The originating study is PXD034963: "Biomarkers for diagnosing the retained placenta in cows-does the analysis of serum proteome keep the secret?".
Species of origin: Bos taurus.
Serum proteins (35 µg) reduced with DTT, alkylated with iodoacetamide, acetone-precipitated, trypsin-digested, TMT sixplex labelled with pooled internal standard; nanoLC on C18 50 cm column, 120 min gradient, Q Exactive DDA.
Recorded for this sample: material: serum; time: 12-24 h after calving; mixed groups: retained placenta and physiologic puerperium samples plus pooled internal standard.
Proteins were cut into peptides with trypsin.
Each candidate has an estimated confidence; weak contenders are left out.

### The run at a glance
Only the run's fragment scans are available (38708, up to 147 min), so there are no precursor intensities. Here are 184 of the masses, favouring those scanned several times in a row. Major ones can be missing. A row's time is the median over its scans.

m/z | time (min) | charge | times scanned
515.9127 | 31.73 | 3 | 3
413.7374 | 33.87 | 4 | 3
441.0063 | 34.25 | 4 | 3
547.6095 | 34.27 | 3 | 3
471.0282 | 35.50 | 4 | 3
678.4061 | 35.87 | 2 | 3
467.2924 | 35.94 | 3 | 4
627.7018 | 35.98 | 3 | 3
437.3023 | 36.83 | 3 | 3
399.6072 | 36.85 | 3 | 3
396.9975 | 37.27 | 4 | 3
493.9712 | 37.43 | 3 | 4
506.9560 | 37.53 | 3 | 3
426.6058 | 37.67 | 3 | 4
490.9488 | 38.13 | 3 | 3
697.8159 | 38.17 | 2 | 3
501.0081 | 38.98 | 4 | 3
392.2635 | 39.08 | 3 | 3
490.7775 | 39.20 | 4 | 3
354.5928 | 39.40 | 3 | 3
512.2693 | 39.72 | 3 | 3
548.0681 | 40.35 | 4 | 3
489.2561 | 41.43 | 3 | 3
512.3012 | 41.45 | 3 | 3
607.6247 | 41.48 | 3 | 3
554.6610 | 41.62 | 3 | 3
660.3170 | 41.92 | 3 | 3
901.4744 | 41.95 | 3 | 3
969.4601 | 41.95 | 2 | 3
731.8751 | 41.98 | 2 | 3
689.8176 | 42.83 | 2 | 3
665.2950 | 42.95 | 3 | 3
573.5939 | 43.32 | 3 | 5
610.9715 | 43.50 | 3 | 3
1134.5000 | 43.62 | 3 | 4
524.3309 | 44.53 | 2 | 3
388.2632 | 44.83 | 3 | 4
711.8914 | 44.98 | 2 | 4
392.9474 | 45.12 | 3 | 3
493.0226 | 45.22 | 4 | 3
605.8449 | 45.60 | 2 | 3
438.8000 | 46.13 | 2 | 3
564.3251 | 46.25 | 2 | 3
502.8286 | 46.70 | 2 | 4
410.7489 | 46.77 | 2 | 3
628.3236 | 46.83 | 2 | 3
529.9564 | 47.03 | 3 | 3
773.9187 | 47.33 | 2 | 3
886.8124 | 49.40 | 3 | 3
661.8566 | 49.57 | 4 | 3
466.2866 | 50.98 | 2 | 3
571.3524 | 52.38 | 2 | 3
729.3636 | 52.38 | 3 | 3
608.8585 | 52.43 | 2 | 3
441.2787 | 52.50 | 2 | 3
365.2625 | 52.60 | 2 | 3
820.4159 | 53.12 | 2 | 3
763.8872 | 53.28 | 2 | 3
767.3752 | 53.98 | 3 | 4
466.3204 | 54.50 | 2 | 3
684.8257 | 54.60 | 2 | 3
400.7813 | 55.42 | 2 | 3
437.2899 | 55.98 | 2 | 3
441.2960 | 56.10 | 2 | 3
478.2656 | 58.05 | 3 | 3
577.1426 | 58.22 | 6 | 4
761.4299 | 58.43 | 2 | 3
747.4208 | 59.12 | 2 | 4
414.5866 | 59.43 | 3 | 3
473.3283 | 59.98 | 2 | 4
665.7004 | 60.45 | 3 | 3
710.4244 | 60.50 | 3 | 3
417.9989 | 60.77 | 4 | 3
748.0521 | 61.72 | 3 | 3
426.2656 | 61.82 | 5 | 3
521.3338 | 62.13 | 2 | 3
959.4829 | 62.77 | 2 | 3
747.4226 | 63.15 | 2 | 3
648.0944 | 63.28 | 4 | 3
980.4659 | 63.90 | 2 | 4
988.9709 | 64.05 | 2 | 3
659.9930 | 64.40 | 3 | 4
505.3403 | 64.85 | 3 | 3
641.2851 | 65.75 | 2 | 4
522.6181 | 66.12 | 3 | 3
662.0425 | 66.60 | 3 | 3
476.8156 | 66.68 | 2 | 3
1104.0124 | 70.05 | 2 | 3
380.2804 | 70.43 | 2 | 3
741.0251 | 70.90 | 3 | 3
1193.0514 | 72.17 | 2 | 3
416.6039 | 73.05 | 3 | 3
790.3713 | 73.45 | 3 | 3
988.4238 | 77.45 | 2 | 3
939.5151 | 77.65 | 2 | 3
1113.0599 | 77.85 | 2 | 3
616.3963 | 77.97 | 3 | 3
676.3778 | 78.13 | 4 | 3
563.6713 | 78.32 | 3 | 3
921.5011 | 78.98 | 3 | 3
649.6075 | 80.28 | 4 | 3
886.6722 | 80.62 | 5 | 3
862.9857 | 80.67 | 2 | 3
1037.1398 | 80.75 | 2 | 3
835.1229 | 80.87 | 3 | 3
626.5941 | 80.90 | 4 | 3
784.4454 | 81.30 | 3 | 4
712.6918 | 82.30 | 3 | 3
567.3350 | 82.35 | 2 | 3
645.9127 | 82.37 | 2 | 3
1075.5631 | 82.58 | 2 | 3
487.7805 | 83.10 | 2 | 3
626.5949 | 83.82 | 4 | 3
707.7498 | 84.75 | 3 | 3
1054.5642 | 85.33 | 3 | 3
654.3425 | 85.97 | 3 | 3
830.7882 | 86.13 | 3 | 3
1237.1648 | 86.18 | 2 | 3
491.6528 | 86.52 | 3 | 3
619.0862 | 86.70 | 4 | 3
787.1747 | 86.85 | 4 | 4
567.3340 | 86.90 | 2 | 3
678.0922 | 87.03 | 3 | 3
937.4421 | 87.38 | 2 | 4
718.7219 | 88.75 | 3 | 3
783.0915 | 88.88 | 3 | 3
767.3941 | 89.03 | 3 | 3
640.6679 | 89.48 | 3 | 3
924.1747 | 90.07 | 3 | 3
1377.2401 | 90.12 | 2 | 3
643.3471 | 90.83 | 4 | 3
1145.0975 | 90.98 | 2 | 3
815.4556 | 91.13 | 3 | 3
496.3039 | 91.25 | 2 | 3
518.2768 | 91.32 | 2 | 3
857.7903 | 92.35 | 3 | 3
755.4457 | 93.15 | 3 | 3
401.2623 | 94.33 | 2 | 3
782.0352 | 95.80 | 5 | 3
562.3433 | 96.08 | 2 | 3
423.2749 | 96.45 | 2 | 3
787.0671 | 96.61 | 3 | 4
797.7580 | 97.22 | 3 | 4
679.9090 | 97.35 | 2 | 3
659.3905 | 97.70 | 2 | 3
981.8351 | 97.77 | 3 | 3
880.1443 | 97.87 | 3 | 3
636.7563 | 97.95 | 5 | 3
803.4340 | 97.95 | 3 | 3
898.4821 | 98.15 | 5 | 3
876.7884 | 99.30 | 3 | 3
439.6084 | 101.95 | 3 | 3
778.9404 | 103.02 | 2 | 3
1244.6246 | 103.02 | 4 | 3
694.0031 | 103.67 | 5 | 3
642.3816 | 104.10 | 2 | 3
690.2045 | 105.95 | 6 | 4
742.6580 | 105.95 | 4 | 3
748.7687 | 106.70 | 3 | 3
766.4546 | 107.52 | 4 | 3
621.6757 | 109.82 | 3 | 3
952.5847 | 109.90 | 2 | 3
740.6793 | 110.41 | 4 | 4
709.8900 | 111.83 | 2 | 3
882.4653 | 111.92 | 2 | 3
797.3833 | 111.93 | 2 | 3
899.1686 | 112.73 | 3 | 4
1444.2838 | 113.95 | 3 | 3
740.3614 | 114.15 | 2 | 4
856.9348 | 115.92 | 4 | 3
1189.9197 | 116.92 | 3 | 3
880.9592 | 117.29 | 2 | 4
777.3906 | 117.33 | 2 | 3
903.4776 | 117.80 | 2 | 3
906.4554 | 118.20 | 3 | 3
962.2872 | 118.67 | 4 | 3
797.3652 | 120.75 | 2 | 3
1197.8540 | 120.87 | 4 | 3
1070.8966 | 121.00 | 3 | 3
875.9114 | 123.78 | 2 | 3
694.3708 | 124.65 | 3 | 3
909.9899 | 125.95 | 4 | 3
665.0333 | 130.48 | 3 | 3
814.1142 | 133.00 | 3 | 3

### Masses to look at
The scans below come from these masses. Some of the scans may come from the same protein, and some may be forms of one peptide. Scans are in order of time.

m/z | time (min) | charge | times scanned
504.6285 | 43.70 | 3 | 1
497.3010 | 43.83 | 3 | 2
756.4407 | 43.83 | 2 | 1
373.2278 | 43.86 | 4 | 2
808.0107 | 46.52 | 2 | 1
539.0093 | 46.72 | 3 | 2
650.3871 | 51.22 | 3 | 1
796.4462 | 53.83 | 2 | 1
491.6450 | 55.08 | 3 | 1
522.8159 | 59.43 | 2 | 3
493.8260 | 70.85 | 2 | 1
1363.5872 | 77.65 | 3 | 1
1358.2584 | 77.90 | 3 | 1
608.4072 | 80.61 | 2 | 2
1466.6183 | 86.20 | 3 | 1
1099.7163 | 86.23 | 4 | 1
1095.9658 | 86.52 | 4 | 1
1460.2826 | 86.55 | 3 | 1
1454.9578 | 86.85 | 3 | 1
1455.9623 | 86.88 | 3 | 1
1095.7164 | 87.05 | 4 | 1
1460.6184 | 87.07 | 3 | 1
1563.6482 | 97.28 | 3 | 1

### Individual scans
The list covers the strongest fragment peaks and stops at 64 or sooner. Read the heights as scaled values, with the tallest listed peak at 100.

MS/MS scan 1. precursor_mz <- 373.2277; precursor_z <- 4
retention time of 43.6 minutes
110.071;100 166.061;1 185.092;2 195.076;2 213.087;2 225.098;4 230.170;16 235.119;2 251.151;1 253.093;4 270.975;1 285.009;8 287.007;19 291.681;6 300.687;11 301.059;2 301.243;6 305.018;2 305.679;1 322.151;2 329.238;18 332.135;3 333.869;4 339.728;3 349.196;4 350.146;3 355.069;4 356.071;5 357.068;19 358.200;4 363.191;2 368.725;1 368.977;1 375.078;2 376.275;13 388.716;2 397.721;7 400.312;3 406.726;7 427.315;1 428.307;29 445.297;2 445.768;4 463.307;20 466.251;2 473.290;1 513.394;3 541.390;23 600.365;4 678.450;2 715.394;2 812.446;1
Assignment: (tmt)-VVLHPDHSK(tmt)
P(correct): 0.99
Interpreted peaks: 376.275 is y1, 463.307 is y2, 600.365 is y3, 300.687 is y3 2+, 715.394 is y4, 358.200 is y4 2+, 812.446 is y5, 406.726 is y5 2+, 329.238 is b1, 428.307 is b2, 541.390 is b3, 678.450 is b4, 339.728 is b4 2+, 445.768 is b6 2+, 445.297 is y2-H2O, 291.681 is y3-H2O 2+, 349.196 is y4-H2O 2+, 397.721 is y5-H2O 2+, 466.251 is y6-H2O 2+, 301.243 is a1, 400.312 is a2, 513.394 is a3, 368.725 is p-H2O 4+, 185.092 is internal-PD-CO, 213.087 is internal-PD, 225.098 is internal-HS, 235.119 is internal-HP, 251.151 is internal-LH, 253.093 is internal-DH, 350.146 is internal-HPD, 110.071 is immonium H, 230.170 is whole tag, 368.977 is p-H2O 4+ M+1

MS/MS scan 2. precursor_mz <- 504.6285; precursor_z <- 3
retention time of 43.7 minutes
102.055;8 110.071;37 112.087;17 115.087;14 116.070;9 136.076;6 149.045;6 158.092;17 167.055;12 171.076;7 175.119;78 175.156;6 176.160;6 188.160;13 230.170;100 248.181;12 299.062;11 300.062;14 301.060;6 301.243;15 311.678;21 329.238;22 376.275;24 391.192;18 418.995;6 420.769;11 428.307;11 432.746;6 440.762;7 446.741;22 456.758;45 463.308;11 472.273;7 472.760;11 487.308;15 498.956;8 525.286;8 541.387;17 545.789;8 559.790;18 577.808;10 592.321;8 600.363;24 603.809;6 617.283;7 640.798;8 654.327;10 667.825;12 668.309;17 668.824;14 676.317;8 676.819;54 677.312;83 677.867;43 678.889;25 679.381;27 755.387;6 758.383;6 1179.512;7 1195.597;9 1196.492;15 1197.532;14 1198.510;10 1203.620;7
Compared with scan 1, the neutral mass is about 21.98 Da heavier. Recurring here: that scan's b1, b2, b3, y1, y2 and y3. Moved by the same mass, divided by the ion's charge: scan 1's b6 2+ to 456.758.
Assignment: (tmt)-VVLHPDHSK(tmt) + a sodium ion in place of a proton (+21.982 Da) (site open)
P(correct): 0.90
Interpreted peaks: 376.275 is y1, 463.308 is y2, 600.363 is y3, 592.321 is y8 2+, 329.238 is b1, 428.307 is b2, 541.387 is b3, 456.758 is b6 2+, 525.286 is b7 2+, 559.790 is b8-H2O 2+, 301.243 is a1, 498.956 is p-NH3 3+, 110.071 is immonium H, 230.170 is whole tag

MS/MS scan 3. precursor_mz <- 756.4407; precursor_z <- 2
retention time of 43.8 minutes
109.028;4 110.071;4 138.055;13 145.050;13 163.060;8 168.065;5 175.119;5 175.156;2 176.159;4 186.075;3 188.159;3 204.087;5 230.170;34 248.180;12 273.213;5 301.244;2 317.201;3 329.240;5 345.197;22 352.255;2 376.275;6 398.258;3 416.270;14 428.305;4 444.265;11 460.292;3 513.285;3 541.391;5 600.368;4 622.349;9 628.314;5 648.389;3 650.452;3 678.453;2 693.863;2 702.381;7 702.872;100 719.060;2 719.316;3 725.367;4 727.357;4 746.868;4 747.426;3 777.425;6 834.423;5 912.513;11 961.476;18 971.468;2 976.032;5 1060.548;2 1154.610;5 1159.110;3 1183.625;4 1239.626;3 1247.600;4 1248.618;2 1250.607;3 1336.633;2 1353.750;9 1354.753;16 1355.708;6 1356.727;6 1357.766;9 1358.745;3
Assignment: (tmt)-VVLHPDHSK(tmt), carrying a sodium ion in place of a proton (+21.982 Da) at an undetermined site
P(correct): 0.40
Not ruled out: anything else (0.60)
Interpreted peaks: 376.275 is y1, 600.368 is y3, 834.423 is y5, 971.468 is y6, 1183.625 is y8, 329.240 is b1, 428.305 is b2, 541.391 is b3, 678.453 is b4, 912.513 is b6, 301.244 is a1, 650.452 is a4, 747.426 is p-H2O 2+, 110.071 is immonium H, 230.170 is whole tag

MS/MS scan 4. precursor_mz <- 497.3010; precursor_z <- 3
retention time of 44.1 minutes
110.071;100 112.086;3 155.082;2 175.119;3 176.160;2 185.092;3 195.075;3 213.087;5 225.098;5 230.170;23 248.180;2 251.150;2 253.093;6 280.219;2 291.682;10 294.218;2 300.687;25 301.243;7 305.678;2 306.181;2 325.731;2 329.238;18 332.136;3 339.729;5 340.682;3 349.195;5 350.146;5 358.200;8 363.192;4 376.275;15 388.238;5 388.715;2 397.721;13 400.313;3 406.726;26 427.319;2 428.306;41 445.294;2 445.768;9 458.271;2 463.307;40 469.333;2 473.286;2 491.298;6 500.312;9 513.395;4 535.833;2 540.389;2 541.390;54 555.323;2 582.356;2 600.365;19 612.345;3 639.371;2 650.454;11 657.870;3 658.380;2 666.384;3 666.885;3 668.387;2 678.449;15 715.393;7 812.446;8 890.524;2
Same neutral mass as scan 1, in a different charge state and at about the same time. Recurring here: scan 1's y1, y2, y3, y3 2+, y4, y4 2+, y5 and y5 2+.
Assignment: (tmt)-VVLHPDHSK(tmt)
P(correct): 0.99
Interpreted peaks: 376.275 is y1, 463.307 is y2, 600.365 is y3, 300.687 is y3 2+, 715.393 is y4, 358.200 is y4 2+, 812.446 is y5, 406.726 is y5 2+, 329.238 is b1, 428.306 is b2, 541.390 is b3, 678.449 is b4, 339.729 is b4 2+, 890.524 is b6, 445.768 is b6 2+, 445.294 is y2-H2O, 582.356 is y3-H2O, 291.682 is y3-H2O 2+, 349.195 is y4-H2O 2+, 397.721 is y5-H2O 2+, 301.243 is a1, 400.313 is a2, 513.395 is a3, 650.454 is a4, 491.298 is p-H2O 3+, 185.092 is internal-PD-CO, 213.087 is internal-PD, 225.098 is internal-HS, 251.150 is internal-LH, 253.093 is internal-DH, 350.146 is internal-HPD, 110.071 is immonium H, 230.170 is whole tag

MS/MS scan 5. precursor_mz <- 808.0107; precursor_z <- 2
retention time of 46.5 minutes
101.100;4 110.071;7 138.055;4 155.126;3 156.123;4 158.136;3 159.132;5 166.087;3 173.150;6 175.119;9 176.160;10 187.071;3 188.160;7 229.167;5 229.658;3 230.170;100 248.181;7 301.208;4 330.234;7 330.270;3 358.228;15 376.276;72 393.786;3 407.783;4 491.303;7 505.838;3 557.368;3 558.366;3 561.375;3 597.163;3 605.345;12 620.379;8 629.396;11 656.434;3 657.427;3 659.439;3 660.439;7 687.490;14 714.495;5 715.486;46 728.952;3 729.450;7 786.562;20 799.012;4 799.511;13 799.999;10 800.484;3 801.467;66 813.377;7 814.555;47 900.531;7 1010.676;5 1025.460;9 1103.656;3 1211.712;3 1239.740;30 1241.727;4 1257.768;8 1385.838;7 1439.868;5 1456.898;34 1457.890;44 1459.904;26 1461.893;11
Assignment: (tmt)-QK(tmt)VPVNDK(tmt)
P(correct): 0.99
Interpreted peaks: 376.276 is y1, 491.303 is y2, 605.345 is y3, 801.467 is y5, 900.531 is y6, 629.396 is y7 2+, 358.228 is b1, 715.486 is b2, 814.555 is b3, 1010.676 is b5, 505.838 is b5 2+, 1239.740 is b7, 620.379 is b7 2+, 330.234 is a1, 687.490 is a2, 786.562 is a3, 799.012 is p-H2O 2+, 230.170 is whole tag

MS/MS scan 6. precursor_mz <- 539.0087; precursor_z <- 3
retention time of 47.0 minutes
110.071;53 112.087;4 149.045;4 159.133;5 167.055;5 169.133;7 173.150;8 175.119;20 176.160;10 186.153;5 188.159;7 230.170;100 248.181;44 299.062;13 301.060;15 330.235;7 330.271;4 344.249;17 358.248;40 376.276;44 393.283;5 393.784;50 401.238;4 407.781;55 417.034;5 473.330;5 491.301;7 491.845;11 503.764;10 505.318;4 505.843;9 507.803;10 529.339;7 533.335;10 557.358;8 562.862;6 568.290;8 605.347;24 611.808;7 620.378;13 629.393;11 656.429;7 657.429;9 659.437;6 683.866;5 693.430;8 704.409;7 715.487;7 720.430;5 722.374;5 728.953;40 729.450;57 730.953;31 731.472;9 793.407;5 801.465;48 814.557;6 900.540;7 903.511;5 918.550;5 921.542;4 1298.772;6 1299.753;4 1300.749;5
Same neutral mass as scan 5, at another charge and at about the same time. Recurring here: that scan's b5 2+, b7 2+, y1, y2, y3, y5, y6 and y7 2+.
Assignment: (tmt)-QK(tmt)VPVNDK(tmt)
P(correct): 0.99
Interpreted peaks: 376.276 is y1, 491.301 is y2, 605.347 is y3, 704.409 is y4, 801.465 is y5, 401.238 is y5 2+, 900.540 is y6, 629.393 is y7 2+, 715.487 is b2, 358.248 is b2 2+, 814.557 is b3, 407.781 is b3 2+, 505.843 is b5 2+, 562.862 is b6 2+, 620.378 is b7 2+, 330.235 is a1, 533.335 is p-NH3 3+, 230.170 is whole tag

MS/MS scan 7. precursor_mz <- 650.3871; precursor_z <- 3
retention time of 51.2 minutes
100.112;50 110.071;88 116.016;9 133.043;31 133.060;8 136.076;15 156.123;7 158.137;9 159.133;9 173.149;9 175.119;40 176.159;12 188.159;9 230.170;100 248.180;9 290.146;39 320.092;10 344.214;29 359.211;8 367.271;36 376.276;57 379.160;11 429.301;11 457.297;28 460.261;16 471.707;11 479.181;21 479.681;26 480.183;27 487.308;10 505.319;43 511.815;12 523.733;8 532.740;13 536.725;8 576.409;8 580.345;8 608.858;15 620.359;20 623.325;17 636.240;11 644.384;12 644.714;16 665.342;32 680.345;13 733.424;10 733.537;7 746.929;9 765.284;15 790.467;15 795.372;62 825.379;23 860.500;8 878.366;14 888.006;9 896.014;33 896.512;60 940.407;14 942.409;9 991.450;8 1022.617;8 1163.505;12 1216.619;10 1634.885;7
Assignment: (tmt)-NLYLGHSSDK(tmt)K(tmt)
P(correct): 0.99
Interpreted peaks: 376.276 is y1, 733.537 is y2, 367.271 is y2 2+, 1022.617 is y5, 511.815 is y5 2+, 580.345 is y6 2+, 608.858 is y7 2+, 746.929 is y9 2+, 344.214 is b1, 457.297 is b2, 620.359 is b3, 790.467 is b5, 1216.619 is b9, 429.301 is a2, 644.384 is p-H2O 3+, 644.714 is p-NH3 3+, 110.071 is immonium H, 136.076 is immonium Y, 230.170 is whole tag

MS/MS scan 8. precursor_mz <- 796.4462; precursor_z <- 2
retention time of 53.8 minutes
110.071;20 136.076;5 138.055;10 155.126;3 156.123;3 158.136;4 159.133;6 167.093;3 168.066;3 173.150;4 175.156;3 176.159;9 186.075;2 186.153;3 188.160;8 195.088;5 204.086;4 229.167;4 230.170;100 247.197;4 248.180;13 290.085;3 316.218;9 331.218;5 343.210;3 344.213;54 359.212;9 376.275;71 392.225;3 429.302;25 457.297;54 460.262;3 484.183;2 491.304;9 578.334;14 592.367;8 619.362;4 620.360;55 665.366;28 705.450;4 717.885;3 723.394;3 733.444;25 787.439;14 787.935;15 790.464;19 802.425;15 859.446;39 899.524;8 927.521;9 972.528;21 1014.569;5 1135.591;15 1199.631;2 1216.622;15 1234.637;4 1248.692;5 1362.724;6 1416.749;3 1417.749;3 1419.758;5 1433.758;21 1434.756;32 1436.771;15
Compared with scan 7, the neutral mass is about 357.26 Da lighter. Shared peaks include scan 7's b1, b2, b3, b5, b9 and y1. Shifted by that mass: that scan's y5 to 665.366 (y4 here).
Assignment: (tmt)-NLYLGHSSDK(tmt)
P(correct): 0.99
Interpreted peaks: 376.275 is y1, 491.304 is y2, 578.334 is y3, 665.366 is y4, 802.425 is y5, 859.446 is y6, 972.528 is y7, 1135.591 is y8, 344.213 is b1, 457.297 is b2, 620.360 is b3, 733.444 is b4, 790.464 is b5, 927.521 is b6, 1216.622 is b9, 316.218 is a1, 429.302 is a2, 592.367 is a3, 705.450 is a4, 899.524 is a6, 787.439 is p-H2O 2+, 787.935 is p-NH3 2+, 167.093 is internal-GH-CO, 195.088 is internal-GH, 110.071 is immonium H, 136.076 is immonium Y, 230.170 is whole tag

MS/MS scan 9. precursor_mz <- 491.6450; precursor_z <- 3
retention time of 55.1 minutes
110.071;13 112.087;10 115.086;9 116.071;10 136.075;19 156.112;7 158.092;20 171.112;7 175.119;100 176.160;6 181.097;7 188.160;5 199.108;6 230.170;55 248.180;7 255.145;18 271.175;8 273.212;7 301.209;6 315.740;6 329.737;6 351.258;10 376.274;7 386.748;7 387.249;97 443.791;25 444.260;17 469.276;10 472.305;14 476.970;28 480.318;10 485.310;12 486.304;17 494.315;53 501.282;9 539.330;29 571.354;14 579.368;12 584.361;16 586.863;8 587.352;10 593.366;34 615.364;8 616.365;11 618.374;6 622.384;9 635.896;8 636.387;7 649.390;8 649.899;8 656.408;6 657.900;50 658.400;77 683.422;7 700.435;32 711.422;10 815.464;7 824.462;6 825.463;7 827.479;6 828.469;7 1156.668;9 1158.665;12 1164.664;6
Assignment: (tmt)-AK(tmt)DITPTLR
P(correct): 0.99
Interpreted peaks: 175.119 is y1, 486.304 is y4, 587.352 is y5, 700.435 is y6, 815.464 is y7, 586.863 is y8 2+, 301.209 is b1, 329.737 is b2 2+, 387.249 is b3 2+, 443.791 is b4 2+, 494.315 is b5 2+, 593.366 is b7 2+, 158.092 is y1-NH3, 271.175 is y2-NH3, 469.276 is y4-NH3, 485.310 is b5-H2O 2+, 584.361 is b7-H2O 2+, 273.212 is a1, 171.112 is internal-TP-CO, 181.097 is internal-TP-H2O, 199.108 is internal-TP, 112.087 is immonium R-NH3, 230.170 is whole tag

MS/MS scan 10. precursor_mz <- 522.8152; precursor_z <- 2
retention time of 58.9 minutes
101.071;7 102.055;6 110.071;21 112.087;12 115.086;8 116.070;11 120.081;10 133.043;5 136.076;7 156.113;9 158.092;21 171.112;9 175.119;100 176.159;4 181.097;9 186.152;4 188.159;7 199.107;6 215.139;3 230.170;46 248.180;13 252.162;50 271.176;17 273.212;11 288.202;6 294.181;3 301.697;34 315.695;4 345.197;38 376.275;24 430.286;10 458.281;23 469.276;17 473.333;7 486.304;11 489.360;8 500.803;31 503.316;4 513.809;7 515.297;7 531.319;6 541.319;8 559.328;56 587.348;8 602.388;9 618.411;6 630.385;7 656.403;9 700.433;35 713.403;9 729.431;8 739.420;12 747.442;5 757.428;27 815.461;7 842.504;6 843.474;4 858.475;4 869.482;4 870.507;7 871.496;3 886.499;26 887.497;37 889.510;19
Against scan 9, the neutral mass is about 428.30 Da lighter. The peaks in common include scan 9's y1, y4, y5 and y6.
Assignment: (tmt)-DITPTLR
P(correct): 0.90
Interpreted peaks: 175.119 is y1, 288.202 is y2, 486.304 is y4, 587.348 is y5, 294.181 is y5 2+, 700.433 is y6, 345.197 is b1, 458.281 is b2, 559.328 is b3, 757.428 is b5, 870.507 is b6, 158.092 is y1-NH3, 271.176 is y2-NH3, 469.276 is y4-NH3, 541.319 is b3-H2O, 739.420 is b5-H2O, 430.286 is a2, 729.431 is a5, 513.809 is p-H2O 2+, 171.112 is internal-TP-CO, 181.097 is internal-TP-H2O, 199.107 is internal-TP, 215.139 is internal-IT, 112.087 is immonium R-NH3, 230.170 is whole tag

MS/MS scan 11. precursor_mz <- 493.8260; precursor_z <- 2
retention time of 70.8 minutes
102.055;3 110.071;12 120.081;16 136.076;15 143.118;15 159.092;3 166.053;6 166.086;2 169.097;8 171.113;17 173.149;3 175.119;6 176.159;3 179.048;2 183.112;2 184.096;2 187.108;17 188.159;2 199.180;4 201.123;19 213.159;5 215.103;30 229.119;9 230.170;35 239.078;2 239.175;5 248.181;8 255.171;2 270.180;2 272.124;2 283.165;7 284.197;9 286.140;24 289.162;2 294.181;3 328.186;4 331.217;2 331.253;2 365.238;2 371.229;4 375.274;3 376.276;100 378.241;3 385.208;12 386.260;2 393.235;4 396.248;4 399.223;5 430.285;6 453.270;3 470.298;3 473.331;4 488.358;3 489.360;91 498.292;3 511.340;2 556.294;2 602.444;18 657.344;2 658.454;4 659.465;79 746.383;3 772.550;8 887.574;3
Assignment: VDIGLIK(tmt)
P(correct): 0.99
Interpreted peaks: 376.276 is y1, 489.360 is y2, 602.444 is y3, 659.465 is y4, 772.550 is y5, 887.574 is y6, 215.103 is b2, 328.186 is b3, 385.208 is b4, 498.292 is b5, 187.108 is a2, 470.298 is a5, 143.118 is internal-IG-CO, 171.113 is internal-IG, 201.123 is internal-DI-CO, 229.119 is internal-DI, 284.197 is internal-IGL, 286.140 is internal-DIG, 399.223 is internal-DIGL, 230.170 is whole tag

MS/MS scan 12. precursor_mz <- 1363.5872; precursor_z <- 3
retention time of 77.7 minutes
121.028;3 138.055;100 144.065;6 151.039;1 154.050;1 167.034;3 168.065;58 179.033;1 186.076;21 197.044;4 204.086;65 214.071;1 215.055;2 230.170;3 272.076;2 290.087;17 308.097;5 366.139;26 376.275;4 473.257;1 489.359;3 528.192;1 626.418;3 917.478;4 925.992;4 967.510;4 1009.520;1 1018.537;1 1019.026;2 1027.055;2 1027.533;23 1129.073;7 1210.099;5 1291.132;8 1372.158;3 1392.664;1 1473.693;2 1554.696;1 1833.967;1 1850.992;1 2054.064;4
Assignment: (tmt)-NENFN(HexNAc4Hex5NeuGc2)FTEHLK(tmt) isolated at M+1
P(correct): 0.90
Interpreted peaks: 376.275 is y1, 489.359 is y2, 626.418 is y3, 473.257 is b2, 138.055 is oxonium HexNAc fragment, 144.065 is oxonium HexNAc fragment, 168.065 is oxonium HexNAc-2H2O, 186.076 is oxonium HexNAc-H2O, 204.086 is oxonium HexNAc, 290.087 is oxonium NeuGc-H2O, 308.097 is oxonium NeuGc, 366.139 is oxonium HexHexNAc, 528.192 is oxonium Hex2HexNAc, 925.992 is Y0 2+, 1027.533 is Y1 2+, 1129.073 is Y2 2+, 1210.099 is Y3 2+, 1291.132 is Y4 2+, 1372.158 is Y5 2+, 1850.992 is Y0, 2054.064 is Y1, 230.170 is whole tag

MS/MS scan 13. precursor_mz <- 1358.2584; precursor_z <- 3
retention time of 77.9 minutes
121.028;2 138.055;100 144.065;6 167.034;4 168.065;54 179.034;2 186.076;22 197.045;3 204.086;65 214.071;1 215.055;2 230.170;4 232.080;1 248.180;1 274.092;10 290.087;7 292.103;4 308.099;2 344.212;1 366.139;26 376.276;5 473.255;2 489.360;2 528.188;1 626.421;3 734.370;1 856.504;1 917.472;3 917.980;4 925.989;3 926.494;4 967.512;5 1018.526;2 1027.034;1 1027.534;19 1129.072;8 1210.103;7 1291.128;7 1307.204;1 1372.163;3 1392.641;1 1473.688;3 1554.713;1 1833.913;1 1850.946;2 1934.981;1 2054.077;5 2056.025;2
Assignment: (tmt)-NENFN(HexNAc4Hex5NeuAc1NeuGc1)FTEHLK(tmt) isolated at M+1
P(correct): 0.90
Interpreted peaks: 376.276 is y1, 489.360 is y2, 626.421 is y3, 856.504 is y5, 344.212 is b1, 473.255 is b2, 734.370 is b4, 138.055 is oxonium HexNAc fragment, 144.065 is oxonium HexNAc fragment, 168.065 is oxonium HexNAc-2H2O, 186.076 is oxonium HexNAc-H2O, 204.086 is oxonium HexNAc, 274.092 is oxonium NeuAc-H2O, 290.087 is oxonium NeuGc-H2O, 292.103 is oxonium NeuAc, 308.099 is oxonium NeuGc, 366.139 is oxonium HexHexNAc, 528.188 is oxonium Hex2HexNAc, 925.989 is Y0 2+, 1027.534 is Y1 2+, 1129.072 is Y2 2+, 1210.103 is Y3 2+, 1291.128 is Y4 2+, 1372.163 is Y5 2+, 1850.946 is Y0, 2054.077 is Y1, 230.170 is whole tag, 926.494 is Y0 2+ M+1

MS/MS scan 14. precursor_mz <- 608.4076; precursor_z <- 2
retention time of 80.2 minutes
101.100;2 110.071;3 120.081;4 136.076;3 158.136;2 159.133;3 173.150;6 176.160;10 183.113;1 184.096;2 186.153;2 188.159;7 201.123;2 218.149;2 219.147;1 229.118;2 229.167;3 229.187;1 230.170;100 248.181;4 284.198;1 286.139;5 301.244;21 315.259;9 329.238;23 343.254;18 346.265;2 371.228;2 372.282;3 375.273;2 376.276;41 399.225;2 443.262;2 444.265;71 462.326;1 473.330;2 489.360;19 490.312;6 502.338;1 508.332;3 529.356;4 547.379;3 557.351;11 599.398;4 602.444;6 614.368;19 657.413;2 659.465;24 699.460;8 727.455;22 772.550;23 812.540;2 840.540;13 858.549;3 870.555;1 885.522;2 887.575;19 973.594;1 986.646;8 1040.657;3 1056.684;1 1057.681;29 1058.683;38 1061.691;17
Against scan 11, this peptide measures about 229.16 Da heavier. Recurring here: scan 11's y1, y2, y3, y4, y5 and y6. Moved by the same mass: scan 11's b2 to 444.265, b3 to 557.351, b4 to 614.368, b5 to 727.455.
Assignment: (tmt)-VDIGLIK(tmt)
P(correct): 0.99
Interpreted peaks: 376.276 is y1, 489.360 is y2, 602.444 is y3, 659.465 is y4, 772.550 is y5, 887.575 is y6, 329.238 is b1, 444.265 is b2, 557.351 is b3, 614.368 is b4, 727.455 is b5, 840.540 is b6, 870.555 is y6-NH3, 301.244 is a1, 529.356 is a3, 699.460 is a5, 812.540 is a6, 599.398 is p-H2O 2+, 201.123 is internal-DI-CO, 229.118 is internal-DI, 284.198 is internal-IGL, 286.139 is internal-DIG, 399.225 is internal-DIGL, 230.170 is whole tag

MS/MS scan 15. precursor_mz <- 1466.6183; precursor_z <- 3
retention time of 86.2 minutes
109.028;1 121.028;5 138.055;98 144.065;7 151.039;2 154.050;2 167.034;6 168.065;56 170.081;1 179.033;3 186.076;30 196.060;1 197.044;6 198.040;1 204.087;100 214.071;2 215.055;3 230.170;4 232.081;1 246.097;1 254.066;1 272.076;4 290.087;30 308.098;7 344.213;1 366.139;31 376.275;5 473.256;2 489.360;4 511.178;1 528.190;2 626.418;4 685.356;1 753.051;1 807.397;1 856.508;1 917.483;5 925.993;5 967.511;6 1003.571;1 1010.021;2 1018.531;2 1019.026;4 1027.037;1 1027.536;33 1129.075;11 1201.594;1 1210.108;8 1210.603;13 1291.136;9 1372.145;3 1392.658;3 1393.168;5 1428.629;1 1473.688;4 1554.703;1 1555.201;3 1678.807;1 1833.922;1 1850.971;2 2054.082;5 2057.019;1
Assignment: (tmt)-NENFNFTEHLK(tmt) with an N-glycan of about 2545 Da, composition not settled, taking the precursor as the M+2 isotope peak
P(correct): 0.90
Interpreted peaks: 376.275 is y1, 489.360 is y2, 626.418 is y3, 856.508 is y5, 1003.571 is y6, 344.213 is b1, 473.256 is b2, 138.055 is oxonium HexNAc fragment, 144.065 is oxonium HexNAc fragment, 168.065 is oxonium HexNAc-2H2O, 186.076 is oxonium HexNAc-H2O, 204.087 is oxonium HexNAc, 290.087 is oxonium NeuGc-H2O, 308.098 is oxonium NeuGc, 366.139 is oxonium HexHexNAc, 528.190 is oxonium Hex2HexNAc, 685.356 is Y1 3+, 753.051 is Y2 3+, 925.993 is Y0 2+, 1027.536 is Y1 2+, 1129.075 is Y2 2+, 1210.108 is Y3 2+, 1291.136 is Y4 2+, 1372.145 is Y5 2+, 1850.971 is Y0, 230.170 is whole tag, 1210.603 is Y3 2+ M+1

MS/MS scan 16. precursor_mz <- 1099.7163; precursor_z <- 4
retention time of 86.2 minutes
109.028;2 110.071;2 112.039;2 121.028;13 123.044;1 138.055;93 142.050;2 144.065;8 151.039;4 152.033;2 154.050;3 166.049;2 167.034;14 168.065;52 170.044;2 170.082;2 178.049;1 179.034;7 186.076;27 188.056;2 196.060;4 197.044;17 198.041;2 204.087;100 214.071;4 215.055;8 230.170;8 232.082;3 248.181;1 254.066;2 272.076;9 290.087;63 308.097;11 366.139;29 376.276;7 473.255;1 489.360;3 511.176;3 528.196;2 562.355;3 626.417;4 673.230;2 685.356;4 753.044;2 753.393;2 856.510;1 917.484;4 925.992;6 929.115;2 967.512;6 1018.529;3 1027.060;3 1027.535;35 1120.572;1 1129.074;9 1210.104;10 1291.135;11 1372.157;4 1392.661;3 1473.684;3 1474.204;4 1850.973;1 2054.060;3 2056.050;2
Assignment: (tmt)-NENFN(HexNAc4Hex6Fuc1NeuGc2)FTEHLK(tmt)
P(correct): 0.90
Interpreted peaks: 376.276 is y1, 489.360 is y2, 626.417 is y3, 856.510 is y5, 473.255 is b2, 138.055 is oxonium HexNAc fragment, 144.065 is oxonium HexNAc fragment, 168.065 is oxonium HexNAc-2H2O, 186.076 is oxonium HexNAc-H2O, 204.087 is oxonium HexNAc, 290.087 is oxonium NeuGc-H2O, 308.097 is oxonium NeuGc, 366.139 is oxonium HexHexNAc, 528.196 is oxonium Hex2HexNAc, 685.356 is Y1 3+, 753.044 is Y2 3+, 925.992 is Y0 2+, 1027.535 is Y1 2+, 1129.074 is Y2 2+, 1210.104 is Y3 2+, 1291.135 is Y4 2+, 1372.157 is Y5 2+, 1850.973 is Y0, 2054.060 is Y1, 110.071 is immonium H, 230.170 is whole tag

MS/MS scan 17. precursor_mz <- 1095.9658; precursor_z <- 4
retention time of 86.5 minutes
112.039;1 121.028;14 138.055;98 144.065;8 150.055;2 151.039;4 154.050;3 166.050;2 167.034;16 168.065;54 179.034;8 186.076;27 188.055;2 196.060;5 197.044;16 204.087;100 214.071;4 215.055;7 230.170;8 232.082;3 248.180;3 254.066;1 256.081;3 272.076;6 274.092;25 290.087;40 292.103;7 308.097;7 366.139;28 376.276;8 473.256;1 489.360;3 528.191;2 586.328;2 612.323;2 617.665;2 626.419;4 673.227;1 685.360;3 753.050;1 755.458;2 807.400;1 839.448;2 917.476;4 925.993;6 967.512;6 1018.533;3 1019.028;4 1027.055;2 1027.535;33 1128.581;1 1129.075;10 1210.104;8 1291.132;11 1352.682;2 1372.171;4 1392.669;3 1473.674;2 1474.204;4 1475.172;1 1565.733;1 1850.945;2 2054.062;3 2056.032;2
Assignment: (tmt)-NENFN(HexNAc4Hex5NeuAc1NeuGc2)FTEHLK(tmt) isolated at M+2
P(correct): 0.90
Interpreted peaks: 376.276 is y1, 489.360 is y2, 626.419 is y3, 755.458 is y4, 473.256 is b2, 138.055 is oxonium HexNAc fragment, 144.065 is oxonium HexNAc fragment, 168.065 is oxonium HexNAc-2H2O, 186.076 is oxonium HexNAc-H2O, 204.087 is oxonium HexNAc, 274.092 is oxonium NeuAc-H2O, 290.087 is oxonium NeuGc-H2O, 292.103 is oxonium NeuAc, 308.097 is oxonium NeuGc, 366.139 is oxonium HexHexNAc, 528.191 is oxonium Hex2HexNAc, 617.665 is Y0 3+, 685.360 is Y1 3+, 753.050 is Y2 3+, 925.993 is Y0 2+, 1027.535 is Y1 2+, 1129.075 is Y2 2+, 1210.104 is Y3 2+, 1291.132 is Y4 2+, 2054.062 is Y1, 230.170 is whole tag

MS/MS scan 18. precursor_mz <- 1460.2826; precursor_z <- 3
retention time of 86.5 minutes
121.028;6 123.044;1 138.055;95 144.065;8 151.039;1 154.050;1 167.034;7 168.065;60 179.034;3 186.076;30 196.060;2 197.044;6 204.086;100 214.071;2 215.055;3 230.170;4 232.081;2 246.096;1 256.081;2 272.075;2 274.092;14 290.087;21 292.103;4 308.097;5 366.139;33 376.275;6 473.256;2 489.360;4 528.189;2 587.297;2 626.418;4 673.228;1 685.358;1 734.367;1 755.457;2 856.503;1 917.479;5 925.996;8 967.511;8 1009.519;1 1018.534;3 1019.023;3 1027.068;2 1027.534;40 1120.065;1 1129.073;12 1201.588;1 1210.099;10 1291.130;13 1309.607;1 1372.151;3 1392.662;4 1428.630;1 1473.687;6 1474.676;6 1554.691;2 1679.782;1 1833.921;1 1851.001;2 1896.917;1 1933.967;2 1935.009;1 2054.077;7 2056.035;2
Assignment: (tmt)-NENFN(HexNAc4Hex5NeuAc1NeuGc2)FTEHLK(tmt)
P(correct): 0.90
Interpreted peaks: 376.275 is y1, 489.360 is y2, 626.418 is y3, 755.457 is y4, 856.503 is y5, 473.256 is b2, 587.297 is b3, 734.367 is b4, 138.055 is oxonium HexNAc fragment, 144.065 is oxonium HexNAc fragment, 168.065 is oxonium HexNAc-2H2O, 186.076 is oxonium HexNAc-H2O, 204.086 is oxonium HexNAc, 274.092 is oxonium NeuAc-H2O, 290.087 is oxonium NeuGc-H2O, 292.103 is oxonium NeuAc, 308.097 is oxonium NeuGc, 366.139 is oxonium HexHexNAc, 528.189 is oxonium Hex2HexNAc, 685.358 is Y1 3+, 925.996 is Y0 2+, 1027.534 is Y1 2+, 1129.073 is Y2 2+, 1210.099 is Y3 2+, 1291.130 is Y4 2+, 1372.151 is Y5 2+, 2054.077 is Y1, 230.170 is whole tag

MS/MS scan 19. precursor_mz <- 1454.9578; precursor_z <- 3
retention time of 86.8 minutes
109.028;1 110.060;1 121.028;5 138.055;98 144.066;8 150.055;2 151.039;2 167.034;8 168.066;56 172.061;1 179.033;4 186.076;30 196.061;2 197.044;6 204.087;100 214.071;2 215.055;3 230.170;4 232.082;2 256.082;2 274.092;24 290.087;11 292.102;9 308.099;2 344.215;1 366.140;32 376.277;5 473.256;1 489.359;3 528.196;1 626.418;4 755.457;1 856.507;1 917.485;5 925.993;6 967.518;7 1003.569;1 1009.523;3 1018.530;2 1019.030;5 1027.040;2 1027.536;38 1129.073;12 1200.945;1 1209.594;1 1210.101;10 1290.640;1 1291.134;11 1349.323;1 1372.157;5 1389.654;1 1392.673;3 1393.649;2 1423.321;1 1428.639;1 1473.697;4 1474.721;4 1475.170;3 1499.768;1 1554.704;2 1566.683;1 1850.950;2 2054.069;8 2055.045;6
Assignment: (tmt)-NENFN(HexNAc4Hex5NeuAc2NeuGc1)FTEHLK(tmt)
P(correct): 0.90
Interpreted peaks: 376.277 is y1, 489.359 is y2, 626.418 is y3, 755.457 is y4, 856.507 is y5, 1003.569 is y6, 344.215 is b1, 473.256 is b2, 138.055 is oxonium HexNAc fragment, 144.066 is oxonium HexNAc fragment, 168.066 is oxonium HexNAc-2H2O, 186.076 is oxonium HexNAc-H2O, 204.087 is oxonium HexNAc, 274.092 is oxonium NeuAc-H2O, 290.087 is oxonium NeuGc-H2O, 292.102 is oxonium NeuAc, 308.099 is oxonium NeuGc, 366.140 is oxonium HexHexNAc, 528.196 is oxonium Hex2HexNAc, 925.993 is Y0 2+, 1027.536 is Y1 2+, 1129.073 is Y2 2+, 1210.101 is Y3 2+, 1291.134 is Y4 2+, 1372.157 is Y5 2+, 1850.950 is Y0, 2054.069 is Y1, 230.170 is whole tag

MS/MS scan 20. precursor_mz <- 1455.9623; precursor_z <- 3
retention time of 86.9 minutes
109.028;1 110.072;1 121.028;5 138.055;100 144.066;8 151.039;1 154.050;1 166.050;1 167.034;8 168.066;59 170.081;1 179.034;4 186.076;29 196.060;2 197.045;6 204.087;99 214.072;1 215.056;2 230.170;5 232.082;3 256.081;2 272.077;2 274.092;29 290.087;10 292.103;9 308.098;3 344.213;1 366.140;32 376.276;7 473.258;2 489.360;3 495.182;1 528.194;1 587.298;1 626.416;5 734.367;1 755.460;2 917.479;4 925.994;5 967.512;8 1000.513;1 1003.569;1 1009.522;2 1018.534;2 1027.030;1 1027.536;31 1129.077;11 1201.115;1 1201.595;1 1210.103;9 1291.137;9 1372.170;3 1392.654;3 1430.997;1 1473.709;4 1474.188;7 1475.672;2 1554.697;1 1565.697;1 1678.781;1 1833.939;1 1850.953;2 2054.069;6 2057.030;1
Assignment: (tmt)-NENFNFTEHLK(tmt) plus an N-glycan near 2515 Da; its composition is open
P(correct): 0.90
Interpreted peaks: 376.276 is y1, 489.360 is y2, 626.416 is y3, 755.460 is y4, 1003.569 is y6, 344.213 is b1, 473.258 is b2, 587.298 is b3, 734.367 is b4, 138.055 is oxonium HexNAc fragment, 144.066 is oxonium HexNAc fragment, 168.066 is oxonium HexNAc-2H2O, 186.076 is oxonium HexNAc-H2O, 204.087 is oxonium HexNAc, 366.140 is oxonium HexHexNAc, 528.194 is oxonium Hex2HexNAc, 925.994 is Y0 2+, 1027.536 is Y1 2+, 1129.077 is Y2 2+, 1210.103 is Y3 2+, 1291.137 is Y4 2+, 2054.069 is Y1, 110.072 is immonium H, 230.170 is whole tag

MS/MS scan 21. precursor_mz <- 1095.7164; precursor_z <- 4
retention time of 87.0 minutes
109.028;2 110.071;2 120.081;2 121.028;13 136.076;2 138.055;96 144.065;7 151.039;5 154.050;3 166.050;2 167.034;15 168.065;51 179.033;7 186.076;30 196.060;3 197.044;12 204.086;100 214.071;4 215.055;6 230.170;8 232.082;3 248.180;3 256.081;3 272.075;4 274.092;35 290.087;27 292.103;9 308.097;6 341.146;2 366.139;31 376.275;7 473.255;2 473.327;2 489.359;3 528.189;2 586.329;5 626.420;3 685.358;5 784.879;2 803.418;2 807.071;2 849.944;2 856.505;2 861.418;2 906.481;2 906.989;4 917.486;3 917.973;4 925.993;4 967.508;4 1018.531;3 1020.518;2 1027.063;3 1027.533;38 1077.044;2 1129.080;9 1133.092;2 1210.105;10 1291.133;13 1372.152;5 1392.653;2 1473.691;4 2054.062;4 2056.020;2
Assignment: (tmt)-NENFN(HexNAc4Hex5NeuAc1NeuGc2)FTEHLK(tmt) isolated at M+1
P(correct): 0.90
Interpreted peaks: 376.275 is y1, 489.359 is y2, 626.420 is y3, 856.505 is y5, 473.255 is b2, 138.055 is oxonium HexNAc fragment, 144.065 is oxonium HexNAc fragment, 168.065 is oxonium HexNAc-2H2O, 186.076 is oxonium HexNAc-H2O, 204.086 is oxonium HexNAc, 274.092 is oxonium NeuAc-H2O, 290.087 is oxonium NeuGc-H2O, 292.103 is oxonium NeuAc, 308.097 is oxonium NeuGc, 366.139 is oxonium HexHexNAc, 528.189 is oxonium Hex2HexNAc, 685.358 is Y1 3+, 807.071 is Y3 3+, 925.993 is Y0 2+, 1027.533 is Y1 2+, 1129.080 is Y2 2+, 1210.105 is Y3 2+, 1291.133 is Y4 2+, 1372.152 is Y5 2+, 2054.062 is Y1, 110.071 is immonium H, 120.081 is immonium F, 230.170 is whole tag

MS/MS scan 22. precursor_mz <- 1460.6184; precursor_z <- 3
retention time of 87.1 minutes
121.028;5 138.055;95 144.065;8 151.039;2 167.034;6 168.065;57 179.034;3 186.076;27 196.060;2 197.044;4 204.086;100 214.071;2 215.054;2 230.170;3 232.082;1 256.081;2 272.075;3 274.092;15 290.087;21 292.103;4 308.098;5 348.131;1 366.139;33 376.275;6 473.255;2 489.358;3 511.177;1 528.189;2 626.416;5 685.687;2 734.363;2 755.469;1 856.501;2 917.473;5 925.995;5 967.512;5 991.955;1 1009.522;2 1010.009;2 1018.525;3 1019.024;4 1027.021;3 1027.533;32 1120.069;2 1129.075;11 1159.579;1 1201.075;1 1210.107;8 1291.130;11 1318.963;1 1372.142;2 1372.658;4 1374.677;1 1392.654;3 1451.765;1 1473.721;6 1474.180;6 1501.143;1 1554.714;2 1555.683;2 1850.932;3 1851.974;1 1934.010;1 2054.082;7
Assignment: (tmt)-NENFN(HexNAc4Hex5NeuAc1NeuGc2)FTEHLK(tmt) isolated at M+1
P(correct): 0.90
Interpreted peaks: 376.275 is y1, 489.358 is y2, 626.416 is y3, 856.501 is y5, 473.255 is b2, 734.363 is b4, 138.055 is oxonium HexNAc fragment, 144.065 is oxonium HexNAc fragment, 168.065 is oxonium HexNAc-2H2O, 186.076 is oxonium HexNAc-H2O, 204.086 is oxonium HexNAc, 274.092 is oxonium NeuAc-H2O, 290.087 is oxonium NeuGc-H2O, 292.103 is oxonium NeuAc, 308.098 is oxonium NeuGc, 366.139 is oxonium HexHexNAc, 528.189 is oxonium Hex2HexNAc, 925.995 is Y0 2+, 1027.533 is Y1 2+, 1129.075 is Y2 2+, 1210.107 is Y3 2+, 1291.130 is Y4 2+, 1372.142 is Y5 2+, 230.170 is whole tag

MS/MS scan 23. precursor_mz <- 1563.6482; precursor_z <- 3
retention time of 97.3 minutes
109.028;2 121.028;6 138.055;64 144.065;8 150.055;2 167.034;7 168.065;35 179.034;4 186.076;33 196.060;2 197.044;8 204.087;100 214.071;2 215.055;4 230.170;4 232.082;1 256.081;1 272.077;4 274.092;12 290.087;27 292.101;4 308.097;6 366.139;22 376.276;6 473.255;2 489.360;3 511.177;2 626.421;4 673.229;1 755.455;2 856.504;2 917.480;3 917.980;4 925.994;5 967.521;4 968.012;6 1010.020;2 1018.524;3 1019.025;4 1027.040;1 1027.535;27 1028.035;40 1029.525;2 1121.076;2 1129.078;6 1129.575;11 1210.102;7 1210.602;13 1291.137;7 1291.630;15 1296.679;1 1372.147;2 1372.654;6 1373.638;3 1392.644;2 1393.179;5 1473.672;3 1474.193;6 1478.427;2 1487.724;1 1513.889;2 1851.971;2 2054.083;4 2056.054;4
Assignment: (tmt)-NENFN(HexNAc4Hex7NeuAc2NeuGc1)FTEHLK(tmt) isolated at M+2
P(correct): 0.90
Interpreted peaks: 376.276 is y1, 489.360 is y2, 626.421 is y3, 755.455 is y4, 856.504 is y5, 473.255 is b2, 138.055 is oxonium HexNAc fragment, 144.065 is oxonium HexNAc fragment, 168.065 is oxonium HexNAc-2H2O, 186.076 is oxonium HexNAc-H2O, 204.087 is oxonium HexNAc, 274.092 is oxonium NeuAc-H2O, 290.087 is oxonium NeuGc-H2O, 292.101 is oxonium NeuAc, 308.097 is oxonium NeuGc, 366.139 is oxonium HexHexNAc, 925.994 is Y0 2+, 1027.535 is Y1 2+, 1129.078 is Y2 2+, 1210.102 is Y3 2+, 1291.137 is Y4 2+, 1372.147 is Y5 2+, 2054.083 is Y1, 230.170 is whole tag, 1028.035 is Y1 2+ M+1, 1129.575 is Y2 2+ M+1, 1210.602 is Y3 2+ M+1, 1291.630 is Y4 2+ M+1, 1372.654 is Y5 2+ M+1

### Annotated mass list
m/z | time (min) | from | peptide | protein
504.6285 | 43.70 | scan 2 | (tmt)-VVLHPDHSK(tmt) and a sodium ion in place of a proton (+21.982 Da), position not fixed by the fragments | HP
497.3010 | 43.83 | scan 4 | (tmt)-VVLHPDHSK(tmt) | HP
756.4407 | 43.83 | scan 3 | (tmt)-VVLHPDHSK(tmt) and a sodium ion in place of a proton (+21.982 Da), position not fixed by the fragments (only a guess) | HP, if the peptide is right
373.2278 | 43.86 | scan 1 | (tmt)-VVLHPDHSK(tmt) | HP
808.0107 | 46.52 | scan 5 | (tmt)-QK(tmt)VPVNDK(tmt) | HP
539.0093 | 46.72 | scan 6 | (tmt)-QK(tmt)VPVNDK(tmt) | HP
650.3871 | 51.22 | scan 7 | (tmt)-NLYLGHSSDK(tmt)K(tmt) | HP
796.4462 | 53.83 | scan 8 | (tmt)-NLYLGHSSDK(tmt) | HP
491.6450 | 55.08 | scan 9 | (tmt)-AK(tmt)DITPTLR | HP
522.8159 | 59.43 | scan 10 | (tmt)-DITPTLR | HP
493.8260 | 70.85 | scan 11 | VDIGLIK(tmt) | HP
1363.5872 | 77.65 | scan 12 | (tmt)-NENFN(HexNAc4Hex5NeuGc2)FTEHLK(tmt) isolated at M+1 | HP
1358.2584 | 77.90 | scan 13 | (tmt)-NENFN(HexNAc4Hex5NeuAc1NeuGc1)FTEHLK(tmt) isolated at M+1 | HP
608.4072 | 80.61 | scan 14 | (tmt)-VDIGLIK(tmt) | HP
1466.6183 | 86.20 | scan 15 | (tmt)-NENFNFTEHLK(tmt), glycosylated (about 2545 Da of glycan, composition uncertain), taking the precursor as the M+2 isotope peak | HP
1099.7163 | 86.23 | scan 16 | (tmt)-NENFN(HexNAc4Hex6Fuc1NeuGc2)FTEHLK(tmt) | HP
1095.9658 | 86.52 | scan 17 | (tmt)-NENFN(HexNAc4Hex5NeuAc1NeuGc2)FTEHLK(tmt) isolated at M+2 | HP
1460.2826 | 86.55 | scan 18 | (tmt)-NENFN(HexNAc4Hex5NeuAc1NeuGc2)FTEHLK(tmt) | HP
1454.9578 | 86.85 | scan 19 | (tmt)-NENFN(HexNAc4Hex5NeuAc2NeuGc1)FTEHLK(tmt) | HP
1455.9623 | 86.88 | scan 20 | (tmt)-NENFNFTEHLK(tmt) carrying about 2515 Da of N-glycan of unsettled composition | HP
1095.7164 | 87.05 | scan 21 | (tmt)-NENFN(HexNAc4Hex5NeuAc1NeuGc2)FTEHLK(tmt) isolated at M+1 | HP
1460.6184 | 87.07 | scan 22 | (tmt)-NENFN(HexNAc4Hex5NeuAc1NeuGc2)FTEHLK(tmt) isolated at M+1 | HP
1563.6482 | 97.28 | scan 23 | (tmt)-NENFN(HexNAc4Hex7NeuAc2NeuGc1)FTEHLK(tmt) isolated at M+2 | HP

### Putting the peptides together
- Scans 1, 2, 4, 5, 6, 7, 8, 9, 10, 11, 12, 13, 14, 15, 16, 17, 18, 19, 20, 21, 22 and 23: 8 peptides of Haptoglobin (HP, Q2TBU0). These scans cover residues 198-217, 231-246, 249-256 and 282-292 of its 401 residues. Scan 3 may belong here too.